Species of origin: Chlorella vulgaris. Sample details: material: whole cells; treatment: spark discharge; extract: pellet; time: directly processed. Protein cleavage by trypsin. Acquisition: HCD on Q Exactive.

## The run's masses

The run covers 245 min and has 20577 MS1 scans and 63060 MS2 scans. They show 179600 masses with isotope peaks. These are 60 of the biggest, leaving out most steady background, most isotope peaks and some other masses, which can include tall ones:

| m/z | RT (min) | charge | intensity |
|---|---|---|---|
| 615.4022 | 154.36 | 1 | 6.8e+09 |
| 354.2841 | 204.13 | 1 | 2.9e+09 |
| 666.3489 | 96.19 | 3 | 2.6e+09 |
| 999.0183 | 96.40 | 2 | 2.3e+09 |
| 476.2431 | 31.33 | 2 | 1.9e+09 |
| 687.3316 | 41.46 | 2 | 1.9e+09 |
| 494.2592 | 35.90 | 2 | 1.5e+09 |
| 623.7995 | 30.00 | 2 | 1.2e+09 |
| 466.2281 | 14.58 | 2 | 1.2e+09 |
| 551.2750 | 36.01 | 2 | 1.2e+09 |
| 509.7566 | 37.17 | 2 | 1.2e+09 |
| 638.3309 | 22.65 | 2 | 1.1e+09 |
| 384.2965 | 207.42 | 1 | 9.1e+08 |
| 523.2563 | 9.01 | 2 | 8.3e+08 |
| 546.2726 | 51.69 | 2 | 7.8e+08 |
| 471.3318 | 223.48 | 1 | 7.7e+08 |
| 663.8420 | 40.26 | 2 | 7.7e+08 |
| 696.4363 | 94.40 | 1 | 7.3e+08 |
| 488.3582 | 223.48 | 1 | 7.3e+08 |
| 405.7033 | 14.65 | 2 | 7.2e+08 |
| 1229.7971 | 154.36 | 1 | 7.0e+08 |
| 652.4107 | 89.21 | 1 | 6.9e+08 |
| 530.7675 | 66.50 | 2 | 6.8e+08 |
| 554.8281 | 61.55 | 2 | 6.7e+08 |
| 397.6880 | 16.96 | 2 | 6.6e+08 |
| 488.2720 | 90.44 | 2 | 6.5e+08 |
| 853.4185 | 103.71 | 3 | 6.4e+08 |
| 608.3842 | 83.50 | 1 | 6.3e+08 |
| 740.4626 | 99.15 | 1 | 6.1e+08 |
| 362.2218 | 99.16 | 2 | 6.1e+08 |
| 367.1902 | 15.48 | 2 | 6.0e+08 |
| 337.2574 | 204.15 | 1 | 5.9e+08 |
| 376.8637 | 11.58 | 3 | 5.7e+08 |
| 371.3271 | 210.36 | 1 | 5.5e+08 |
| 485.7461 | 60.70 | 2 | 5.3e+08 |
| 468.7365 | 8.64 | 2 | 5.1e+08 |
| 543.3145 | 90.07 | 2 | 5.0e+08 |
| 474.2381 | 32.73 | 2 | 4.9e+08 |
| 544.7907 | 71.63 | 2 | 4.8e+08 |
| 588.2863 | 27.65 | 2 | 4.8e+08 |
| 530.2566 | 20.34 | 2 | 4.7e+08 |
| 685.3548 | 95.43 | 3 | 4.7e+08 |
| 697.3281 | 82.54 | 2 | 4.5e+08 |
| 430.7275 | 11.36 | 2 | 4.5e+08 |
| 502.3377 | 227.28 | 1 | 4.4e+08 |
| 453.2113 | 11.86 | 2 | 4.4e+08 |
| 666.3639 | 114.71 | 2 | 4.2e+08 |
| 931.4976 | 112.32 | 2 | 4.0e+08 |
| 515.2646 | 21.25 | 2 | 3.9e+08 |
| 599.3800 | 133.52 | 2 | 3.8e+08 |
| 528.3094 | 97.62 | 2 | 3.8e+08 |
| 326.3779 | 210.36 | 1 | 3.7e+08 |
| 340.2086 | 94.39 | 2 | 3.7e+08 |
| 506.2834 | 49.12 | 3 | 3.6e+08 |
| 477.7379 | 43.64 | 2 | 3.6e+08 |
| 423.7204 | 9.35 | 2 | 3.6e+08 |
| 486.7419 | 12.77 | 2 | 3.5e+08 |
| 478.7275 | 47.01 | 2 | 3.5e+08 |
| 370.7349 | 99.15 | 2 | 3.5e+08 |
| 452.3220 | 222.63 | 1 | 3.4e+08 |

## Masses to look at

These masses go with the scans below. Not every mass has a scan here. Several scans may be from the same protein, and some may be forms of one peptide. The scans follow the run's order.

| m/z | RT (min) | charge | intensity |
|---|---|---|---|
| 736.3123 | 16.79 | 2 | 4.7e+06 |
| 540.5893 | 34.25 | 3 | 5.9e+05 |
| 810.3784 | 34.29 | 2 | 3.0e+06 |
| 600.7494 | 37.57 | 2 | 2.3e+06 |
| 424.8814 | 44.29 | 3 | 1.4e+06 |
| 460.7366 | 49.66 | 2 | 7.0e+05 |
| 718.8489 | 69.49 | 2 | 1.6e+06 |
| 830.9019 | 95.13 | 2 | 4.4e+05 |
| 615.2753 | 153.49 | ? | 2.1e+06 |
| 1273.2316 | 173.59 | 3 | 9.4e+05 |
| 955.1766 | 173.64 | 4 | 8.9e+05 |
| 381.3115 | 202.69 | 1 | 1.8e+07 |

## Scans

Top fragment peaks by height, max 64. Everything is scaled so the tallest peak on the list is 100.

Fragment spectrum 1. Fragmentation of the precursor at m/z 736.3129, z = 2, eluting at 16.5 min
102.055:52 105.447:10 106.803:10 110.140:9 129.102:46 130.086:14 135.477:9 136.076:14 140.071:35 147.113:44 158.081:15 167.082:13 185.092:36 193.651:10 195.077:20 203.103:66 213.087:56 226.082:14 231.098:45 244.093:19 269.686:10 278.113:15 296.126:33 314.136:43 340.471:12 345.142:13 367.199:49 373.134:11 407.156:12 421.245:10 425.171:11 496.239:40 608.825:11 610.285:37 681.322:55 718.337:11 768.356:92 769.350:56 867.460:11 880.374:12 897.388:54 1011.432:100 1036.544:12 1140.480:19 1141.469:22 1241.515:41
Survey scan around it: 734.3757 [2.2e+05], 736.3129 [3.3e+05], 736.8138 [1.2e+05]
Fragment ions: a1 at 102.055, y1-H2O at 129.102, y1-NH3 at 130.086, imm. Y at 136.076, y1 at 147.113, a2 at 203.103, b2-H2O at 213.087, int. EN-H2O at 226.082, b2 at 231.098, int. EN at 244.093, b3-H2O at 314.136, int. TEN at 345.142, y3 at 367.199, int. ENE at 373.134, y4 at 496.239, y5 at 610.285, y6 at 681.322, y7 at 768.356, y8-NH3 at 880.374, y8 at 897.388, y9 at 1011.432, y10 at 1140.480, y11 at 1241.515
Plausible peptides:
#1 ETTENESANEGYK (secure)

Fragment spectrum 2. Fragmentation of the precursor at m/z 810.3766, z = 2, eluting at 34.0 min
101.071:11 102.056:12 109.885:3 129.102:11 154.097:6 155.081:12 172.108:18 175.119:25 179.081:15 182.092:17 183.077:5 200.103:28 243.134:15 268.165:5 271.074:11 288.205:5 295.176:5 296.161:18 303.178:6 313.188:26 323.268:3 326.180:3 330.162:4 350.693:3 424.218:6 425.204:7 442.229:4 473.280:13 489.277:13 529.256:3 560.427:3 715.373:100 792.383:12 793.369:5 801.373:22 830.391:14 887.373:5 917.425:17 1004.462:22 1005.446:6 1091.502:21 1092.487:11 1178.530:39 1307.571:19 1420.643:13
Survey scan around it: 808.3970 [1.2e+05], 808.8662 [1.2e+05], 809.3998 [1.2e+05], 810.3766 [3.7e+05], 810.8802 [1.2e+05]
Fragment ions: a1 at 101.071, imm. E at 102.056, a2 at 172.108, y1 at 175.119, b2-H2O at 182.092, b2-NH3 at 183.077, b2 at 200.103, int. LE at 243.134, b3-H2O at 295.176, b3-NH3 at 296.161, y2 at 303.178, b3 at 313.188, b4-H2O at 424.218, b4-NH3 at 425.204, b4 at 442.229, y4 at 489.277, b5 at 529.256, y6 at 715.373, prec-H2O^2 at 801.373, y7 at 830.391, b9-H2O at 887.373, y8 at 917.425, y9 at 1004.462, y10 at 1091.502, y11 at 1178.530, y12 at 1307.571, y13 at 1420.643
Plausible peptides:
#1 QALESSSSDPESVQR (secure)

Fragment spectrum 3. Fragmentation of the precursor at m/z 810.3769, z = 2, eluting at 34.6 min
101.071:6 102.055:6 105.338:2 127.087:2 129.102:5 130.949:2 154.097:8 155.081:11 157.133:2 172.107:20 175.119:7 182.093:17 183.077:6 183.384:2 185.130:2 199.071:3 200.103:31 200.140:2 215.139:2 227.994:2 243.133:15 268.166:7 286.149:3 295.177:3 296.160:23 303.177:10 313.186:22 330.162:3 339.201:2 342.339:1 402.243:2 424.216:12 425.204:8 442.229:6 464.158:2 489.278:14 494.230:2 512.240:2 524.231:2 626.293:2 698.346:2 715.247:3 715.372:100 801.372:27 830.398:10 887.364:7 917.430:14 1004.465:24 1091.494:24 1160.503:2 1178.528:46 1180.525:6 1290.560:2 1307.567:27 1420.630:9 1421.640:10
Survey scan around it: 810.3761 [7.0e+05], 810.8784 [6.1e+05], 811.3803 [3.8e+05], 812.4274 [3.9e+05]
The same precursor as scan 2. Recurring here: that scan's y4, y6, y7, y8, y9, y10, y11 and y12.
Fragment ions: a1 at 101.071, imm. E at 102.055, int. AL-CO at 157.133, a2 at 172.107, y1 at 175.119, b2-H2O at 182.093, b2-NH3 at 183.077, int. AL at 185.130, b2 at 200.103, int. LE-CO at 215.139, int. LE at 243.133, y2-NH3 at 286.149, b3-H2O at 295.177, b3-NH3 at 296.160, y2 at 303.177, b3 at 313.186, int. LES at 330.162, y3 at 402.243, b4-H2O at 424.216, b4-NH3 at 425.204, b4 at 442.229, y4 at 489.278, y6-NH3 at 698.346, y6 at 715.372, prec-H2O^2 at 801.372, y7 at 830.398, y8 at 917.430, y9 at 1004.465, y10 at 1091.494, y11 at 1178.528, y12 at 1307.567
Plausible peptides:
#1 QALESSSSDPESVQR (secure)

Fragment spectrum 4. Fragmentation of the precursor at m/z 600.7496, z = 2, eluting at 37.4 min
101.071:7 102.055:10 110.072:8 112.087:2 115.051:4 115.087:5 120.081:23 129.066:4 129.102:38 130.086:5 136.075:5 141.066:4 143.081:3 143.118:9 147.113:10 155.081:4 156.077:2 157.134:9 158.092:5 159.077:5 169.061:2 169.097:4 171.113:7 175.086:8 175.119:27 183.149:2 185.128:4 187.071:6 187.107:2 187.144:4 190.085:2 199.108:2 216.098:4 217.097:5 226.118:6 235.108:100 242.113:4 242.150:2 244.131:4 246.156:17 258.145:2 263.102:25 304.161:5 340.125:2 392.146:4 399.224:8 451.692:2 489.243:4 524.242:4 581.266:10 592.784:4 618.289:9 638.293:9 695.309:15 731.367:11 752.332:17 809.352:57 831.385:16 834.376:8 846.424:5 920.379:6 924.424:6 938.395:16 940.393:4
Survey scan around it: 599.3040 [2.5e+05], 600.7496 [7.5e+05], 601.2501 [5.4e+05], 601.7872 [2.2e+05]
Fragment ions: imm. E at 102.055, imm. R-NH3 at 112.087, int. GG at 115.051, imm. F at 120.081, imm. Y at 136.075, y1-NH3 at 158.092, int. EG-CO at 159.077, int. EG-H2O at 169.061, y1 at 175.119, int. EG at 187.071, a2 at 235.108, b2 at 263.102, y2 at 304.161, b3 at 392.146, y4 at 524.242, y5 at 581.266, y6 at 638.293, y7 at 695.309, y8 at 752.332, y9 at 809.352, y10-H2O at 920.379, y10 at 938.395
Plausible peptides:
#1 DFEGGGGGGYER (secure)

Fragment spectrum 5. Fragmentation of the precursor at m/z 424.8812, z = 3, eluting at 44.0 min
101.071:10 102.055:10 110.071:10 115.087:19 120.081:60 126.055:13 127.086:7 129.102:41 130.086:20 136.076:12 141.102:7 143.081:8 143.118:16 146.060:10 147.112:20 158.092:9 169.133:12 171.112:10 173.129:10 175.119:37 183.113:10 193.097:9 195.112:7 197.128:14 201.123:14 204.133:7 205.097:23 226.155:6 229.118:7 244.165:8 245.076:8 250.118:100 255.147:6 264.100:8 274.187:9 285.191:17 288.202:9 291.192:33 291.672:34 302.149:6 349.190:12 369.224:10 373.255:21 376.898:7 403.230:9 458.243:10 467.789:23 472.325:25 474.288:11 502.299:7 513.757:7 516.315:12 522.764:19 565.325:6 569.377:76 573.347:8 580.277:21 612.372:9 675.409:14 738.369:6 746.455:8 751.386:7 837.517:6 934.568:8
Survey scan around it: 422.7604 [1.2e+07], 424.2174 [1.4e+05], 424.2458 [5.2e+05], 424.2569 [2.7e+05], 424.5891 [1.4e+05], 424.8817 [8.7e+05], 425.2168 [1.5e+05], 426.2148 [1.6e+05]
Fragment ions: imm. E at 102.055, imm. F at 120.081, y1-NH3 at 158.092, y1 at 175.119, a2 at 201.123, b2 at 229.118, y2-NH3 at 255.147, y6^2 at 349.190, y3 at 369.224, y8^2 at 458.243, y9-H2O^2 at 513.757, y9^2 at 522.764, y5-NH3 at 565.325, y10^2 at 580.277, y7-NH3 at 751.386
Plausible peptides:
#1 LDEFAN[+0.9840]GRPPR (secure)

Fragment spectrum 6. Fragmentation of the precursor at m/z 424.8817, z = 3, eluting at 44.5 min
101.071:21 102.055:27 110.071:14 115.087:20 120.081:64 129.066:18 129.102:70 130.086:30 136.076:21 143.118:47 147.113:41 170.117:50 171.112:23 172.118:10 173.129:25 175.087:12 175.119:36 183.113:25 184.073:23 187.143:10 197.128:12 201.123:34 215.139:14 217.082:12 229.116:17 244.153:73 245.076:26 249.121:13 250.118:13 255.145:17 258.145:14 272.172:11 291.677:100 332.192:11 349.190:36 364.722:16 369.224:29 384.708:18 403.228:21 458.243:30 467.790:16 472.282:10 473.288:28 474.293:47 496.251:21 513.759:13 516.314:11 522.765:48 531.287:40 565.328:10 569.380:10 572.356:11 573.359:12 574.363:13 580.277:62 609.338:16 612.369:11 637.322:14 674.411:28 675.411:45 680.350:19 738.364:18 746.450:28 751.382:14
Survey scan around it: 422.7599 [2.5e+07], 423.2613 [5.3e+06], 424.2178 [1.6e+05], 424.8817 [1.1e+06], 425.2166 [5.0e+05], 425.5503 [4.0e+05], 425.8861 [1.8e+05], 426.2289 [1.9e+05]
The same precursor as scan 5. Shared peaks include that scan's b2, y1, y3, y6^2, y8^2, y9^2 and y10^2.
Fragment ions: imm. E at 102.055, imm. F at 120.081, y1 at 175.119, a2 at 201.123, b2 at 229.116, y2-NH3 at 255.145, y2 at 272.172, y5^2 at 291.677, y6^2 at 349.190, y3 at 369.224, y7^2 at 384.708, y8^2 at 458.243, y9-H2O^2 at 513.759, y9^2 at 522.765, y10^2 at 580.277, y6-NH3 at 680.350, y7-NH3 at 751.382
Plausible peptides:
#1 LDEFAN[+0.9840]GRPPR (secure)

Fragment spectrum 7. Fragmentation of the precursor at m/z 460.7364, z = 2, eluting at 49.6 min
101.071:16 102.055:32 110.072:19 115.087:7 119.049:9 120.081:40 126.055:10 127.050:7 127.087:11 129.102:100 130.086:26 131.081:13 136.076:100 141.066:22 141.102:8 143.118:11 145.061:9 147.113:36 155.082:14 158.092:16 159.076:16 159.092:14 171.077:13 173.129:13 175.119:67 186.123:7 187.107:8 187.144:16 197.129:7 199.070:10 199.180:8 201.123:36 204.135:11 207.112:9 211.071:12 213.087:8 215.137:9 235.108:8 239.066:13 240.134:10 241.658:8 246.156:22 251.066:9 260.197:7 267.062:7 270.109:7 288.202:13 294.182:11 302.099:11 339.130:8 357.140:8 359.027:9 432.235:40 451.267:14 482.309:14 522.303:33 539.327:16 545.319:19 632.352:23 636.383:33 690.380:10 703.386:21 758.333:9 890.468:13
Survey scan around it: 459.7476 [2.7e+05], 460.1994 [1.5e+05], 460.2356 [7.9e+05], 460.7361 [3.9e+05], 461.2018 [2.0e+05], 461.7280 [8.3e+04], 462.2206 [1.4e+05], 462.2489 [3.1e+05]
Fragment ions: a1 at 102.055, y1-NH3 at 158.092, imm. W at 159.092, y1 at 175.119, b2-H2O at 199.070, y2 at 246.156, b3-H2O at 270.109, b4-H2O at 357.140, y3 at 432.235, y4 at 545.319, y5 at 632.352, y6 at 703.386
Plausible peptides:
#1 ESASLWAR at M+1 (secure)

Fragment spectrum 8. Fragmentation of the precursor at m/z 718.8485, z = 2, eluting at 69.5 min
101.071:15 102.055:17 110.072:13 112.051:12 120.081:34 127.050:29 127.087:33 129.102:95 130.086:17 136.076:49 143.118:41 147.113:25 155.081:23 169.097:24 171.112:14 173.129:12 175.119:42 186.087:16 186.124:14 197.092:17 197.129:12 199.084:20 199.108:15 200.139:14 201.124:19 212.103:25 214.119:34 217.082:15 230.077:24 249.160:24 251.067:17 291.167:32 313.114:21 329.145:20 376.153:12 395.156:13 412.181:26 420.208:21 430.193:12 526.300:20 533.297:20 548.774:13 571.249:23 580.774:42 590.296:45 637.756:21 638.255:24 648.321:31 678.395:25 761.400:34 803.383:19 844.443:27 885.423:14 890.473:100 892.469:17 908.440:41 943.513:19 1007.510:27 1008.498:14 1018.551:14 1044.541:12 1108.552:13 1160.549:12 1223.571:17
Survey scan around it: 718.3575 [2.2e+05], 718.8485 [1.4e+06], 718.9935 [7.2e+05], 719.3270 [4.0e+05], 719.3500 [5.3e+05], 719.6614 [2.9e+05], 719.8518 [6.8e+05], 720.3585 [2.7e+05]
Fragment ions: imm. E at 102.055, y1-H2O at 129.102, y1-NH3 at 130.086, y1 at 147.113, a2 at 186.124, b2-NH3 at 197.092, b2 at 214.119, y3 at 291.167, b3 at 329.145, int. M[+15.9949]LD at 376.153, b4-H2O at 412.181, y4 at 420.208, b4 at 430.193, y5 at 533.297, y6 at 648.321, y7 at 761.400, y8-CH4SO at 844.443, y8 at 908.440, y9-CH4SO at 943.513, y9 at 1007.510, y10 at 1108.552, y11 at 1223.571
Plausible peptides:
#1 VNDTVM[+15.9949]LDLESGK (secure)

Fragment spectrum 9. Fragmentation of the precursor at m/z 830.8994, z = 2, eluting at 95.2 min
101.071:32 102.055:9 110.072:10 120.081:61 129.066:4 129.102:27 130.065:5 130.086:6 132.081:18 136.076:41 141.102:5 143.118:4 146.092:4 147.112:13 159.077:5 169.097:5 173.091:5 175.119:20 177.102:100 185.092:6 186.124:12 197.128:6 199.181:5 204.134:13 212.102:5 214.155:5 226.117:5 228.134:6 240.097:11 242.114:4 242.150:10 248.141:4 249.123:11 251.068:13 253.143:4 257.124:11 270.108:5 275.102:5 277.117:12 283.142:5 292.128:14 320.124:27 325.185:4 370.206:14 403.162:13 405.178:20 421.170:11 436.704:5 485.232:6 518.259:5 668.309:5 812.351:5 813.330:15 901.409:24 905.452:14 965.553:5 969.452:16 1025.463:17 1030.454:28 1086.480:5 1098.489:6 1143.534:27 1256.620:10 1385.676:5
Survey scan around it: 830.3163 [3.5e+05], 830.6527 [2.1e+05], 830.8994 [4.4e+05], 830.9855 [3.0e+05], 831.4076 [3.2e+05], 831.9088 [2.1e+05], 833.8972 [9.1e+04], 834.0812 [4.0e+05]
Fragment ions: imm. Q at 101.071, imm. E at 102.055, imm. F at 120.081, imm. Y at 136.076, y1 at 175.119, a2 at 249.123, b2 at 277.117, b3 at 405.178, b4 at 518.259, y7 at 901.409, y8 at 1030.454, y9 at 1143.534, y10 at 1256.620
Plausible peptides:
#1 FEQLLESNTYNFR (probable)

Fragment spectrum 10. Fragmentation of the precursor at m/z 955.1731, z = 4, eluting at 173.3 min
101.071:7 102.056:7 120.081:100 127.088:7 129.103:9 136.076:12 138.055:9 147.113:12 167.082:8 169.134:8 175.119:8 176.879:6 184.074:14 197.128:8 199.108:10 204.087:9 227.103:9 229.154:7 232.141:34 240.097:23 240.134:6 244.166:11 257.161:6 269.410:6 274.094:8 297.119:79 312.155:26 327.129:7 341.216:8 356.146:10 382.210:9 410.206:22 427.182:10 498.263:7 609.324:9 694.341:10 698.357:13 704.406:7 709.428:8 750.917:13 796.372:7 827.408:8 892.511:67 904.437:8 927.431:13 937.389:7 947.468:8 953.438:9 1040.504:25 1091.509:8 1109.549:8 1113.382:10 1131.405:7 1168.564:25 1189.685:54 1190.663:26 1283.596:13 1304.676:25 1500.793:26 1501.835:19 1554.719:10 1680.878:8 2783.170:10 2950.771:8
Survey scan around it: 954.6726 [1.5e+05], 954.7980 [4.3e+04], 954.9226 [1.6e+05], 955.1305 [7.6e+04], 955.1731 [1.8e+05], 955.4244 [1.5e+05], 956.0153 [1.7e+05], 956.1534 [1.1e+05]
Fragment ions: imm. Q at 101.071, imm. E at 102.056, imm. F at 120.081, y1 at 175.119, y2 at 232.141, int. PEE at 356.146, int. PEEA at 427.182, y6 at 698.357, y15^2 at 827.408, y8 at 927.431, y9 at 1040.504, b11-H2O at 1113.382, b11 at 1131.405, y10 at 1168.564, y11 at 1283.596
Plausible peptides:
#1 DNSGDSM[+15.9949]GFGFVEFETPEEAVSAIDQLNDTHLDGR at M+2 (probable)

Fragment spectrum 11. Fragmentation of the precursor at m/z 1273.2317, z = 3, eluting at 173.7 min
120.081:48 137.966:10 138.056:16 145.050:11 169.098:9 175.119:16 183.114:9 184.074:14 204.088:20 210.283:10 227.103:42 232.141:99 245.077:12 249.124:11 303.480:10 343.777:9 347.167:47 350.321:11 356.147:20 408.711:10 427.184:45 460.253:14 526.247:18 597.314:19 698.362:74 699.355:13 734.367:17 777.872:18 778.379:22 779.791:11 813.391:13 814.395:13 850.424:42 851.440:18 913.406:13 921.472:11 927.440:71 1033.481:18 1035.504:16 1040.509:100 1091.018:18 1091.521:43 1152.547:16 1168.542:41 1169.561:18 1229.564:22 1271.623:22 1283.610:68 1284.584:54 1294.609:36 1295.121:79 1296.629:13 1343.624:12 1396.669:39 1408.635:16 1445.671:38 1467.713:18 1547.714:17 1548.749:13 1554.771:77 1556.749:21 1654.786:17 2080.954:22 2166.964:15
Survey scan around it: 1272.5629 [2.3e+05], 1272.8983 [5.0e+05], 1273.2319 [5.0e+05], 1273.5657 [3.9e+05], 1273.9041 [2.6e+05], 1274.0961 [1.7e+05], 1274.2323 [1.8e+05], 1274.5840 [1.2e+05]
Fragment ions: imm. F at 120.081, y1 at 175.119, int. PE at 227.103, y2 at 232.141, int. DQ[+0.9840] at 245.077, y3 at 347.167, int. PEE at 356.147, int. PEEA at 427.184, y4 at 460.253, y5 at 597.314, y6 at 698.362, y14^2 at 778.379, y7 at 813.391, y7 iso1 at 814.395, y8 at 927.440, y9 at 1040.509, y20^2 at 1091.521, y10-NH3 at 1152.547, y10 at 1169.561, y22^2 at 1229.564, y11 at 1284.584, y24^2 at 1343.624, y25-NH3^2 at 1408.635, y26^2 at 1445.671, y28^2 at 1547.714, y15 at 1654.786, y19 at 2080.954
Plausible peptides:
#1 DNSGDSM[+15.9949]GFGFVEFETPEEAVSAIDQ[+0.9840]LNDTHLDGR at M+1 (favoured)
#2 DNSGDSM[+15.9949]GFGFVEFETPEEAVSAIDQLNDTHLDGR at M+2 (outside chance)
The 1 Da shift has two readings: isotope or deamidation.

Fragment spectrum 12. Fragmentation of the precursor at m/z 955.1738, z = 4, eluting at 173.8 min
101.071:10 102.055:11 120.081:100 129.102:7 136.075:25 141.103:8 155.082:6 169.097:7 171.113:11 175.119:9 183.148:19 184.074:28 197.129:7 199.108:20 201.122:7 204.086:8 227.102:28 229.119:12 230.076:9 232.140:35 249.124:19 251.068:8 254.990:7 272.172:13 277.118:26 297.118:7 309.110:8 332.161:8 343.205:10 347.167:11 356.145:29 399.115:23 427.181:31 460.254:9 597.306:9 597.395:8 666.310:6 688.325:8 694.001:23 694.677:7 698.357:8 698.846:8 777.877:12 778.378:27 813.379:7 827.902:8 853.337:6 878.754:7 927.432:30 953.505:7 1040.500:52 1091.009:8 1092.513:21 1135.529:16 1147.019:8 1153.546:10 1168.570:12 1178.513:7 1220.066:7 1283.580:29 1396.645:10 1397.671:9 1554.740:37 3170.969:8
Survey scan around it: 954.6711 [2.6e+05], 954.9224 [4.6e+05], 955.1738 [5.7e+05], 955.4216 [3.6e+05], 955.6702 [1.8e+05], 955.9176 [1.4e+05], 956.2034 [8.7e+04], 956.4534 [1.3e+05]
Fragment ions: imm. Q at 101.071, imm. E at 102.055, imm. F at 120.081, int. AV at 171.113, y1 at 175.119, int. TP at 199.108, int. VE-CO at 201.122, int. PE at 227.102, int. VE at 229.119, b2 at 230.076, y2 at 232.140, int. EF-CO at 249.124, int. EF at 277.118, y3 at 347.167, int. PEE at 356.145, int. PEEA at 427.181, y4 at 460.254, y5 at 597.306, y19^3 at 694.001, y6 at 698.357, y12^2 at 698.846, y14^2 at 777.877, y14^2 iso1 at 778.378, y7 at 813.379, y8 at 927.432, y9 at 1040.500, y20^2 at 1091.009, y21-NH3^2 at 1147.019, y10 at 1168.570, y22-H2O^2 at 1220.066, y11 at 1283.580, y14 at 1554.740
Plausible peptides:
#1 DNSGDSM[+15.9949]GFGFVEFETPEEAVSAIDQLNDTHLDGR at M+2 (probable)

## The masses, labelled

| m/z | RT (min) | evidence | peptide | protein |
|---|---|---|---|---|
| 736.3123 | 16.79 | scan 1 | ETTENESANEGYK | psbA |
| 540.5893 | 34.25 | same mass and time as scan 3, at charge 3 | QALESSSSDPESVQR | RRM domain-containing protein (A0A9D4Z026) |
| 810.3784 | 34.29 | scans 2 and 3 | QALESSSSDPESVQR | RRM domain-containing protein (A0A9D4Z026) |
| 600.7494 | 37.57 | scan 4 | DFEGGGGGGYER | RRM domain-containing protein (A0A9D4Z026) |
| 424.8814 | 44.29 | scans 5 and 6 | LDEFAN[+0.9840]GRPPR | RRM domain-containing protein (A0A9D4Z026) |
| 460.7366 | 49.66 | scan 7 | ESASLWAR at M+1 | psbA |
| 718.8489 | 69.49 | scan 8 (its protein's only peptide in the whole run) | VNDTVM[+15.9949]LDLESGK | 40S ribosomal protein S4 (A0A9D4TKN3) (rests on one peptide) |
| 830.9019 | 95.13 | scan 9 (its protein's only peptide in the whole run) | FEQLLESNTYNFR | S1 motif domain-containing protein (A0A9D4YUJ7) (rests on one peptide) |
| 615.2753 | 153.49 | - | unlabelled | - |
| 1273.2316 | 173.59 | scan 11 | DNSGDSM[+15.9949]GFGFVEFETPEEAVSAIDQ[+0.9840]LNDTHLDGR at M+1 (uncertain) | RRM domain-containing protein (A0A9D4Z026) |
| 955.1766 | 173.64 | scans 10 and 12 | DNSGDSM[+15.9949]GFGFVEFETPEEAVSAIDQLNDTHLDGR at M+2 | RRM domain-containing protein (A0A9D4Z026) |
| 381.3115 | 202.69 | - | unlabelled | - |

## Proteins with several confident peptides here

- Scans 1 and 7: 2 peptides of Photosystem II protein D1 (psbA, P56318). These scans cover residues 9-16 and 226-238 of its 353 residues.
- Scans 2, 3, 4, 5, 6, 10, 11 and 12: 4 peptides of RRM domain-containing protein (D9Q98_002239, A0A9D4Z026). These scans cover residues 155-189, 269-283, 329-339 and 341-352 of its 416 residues.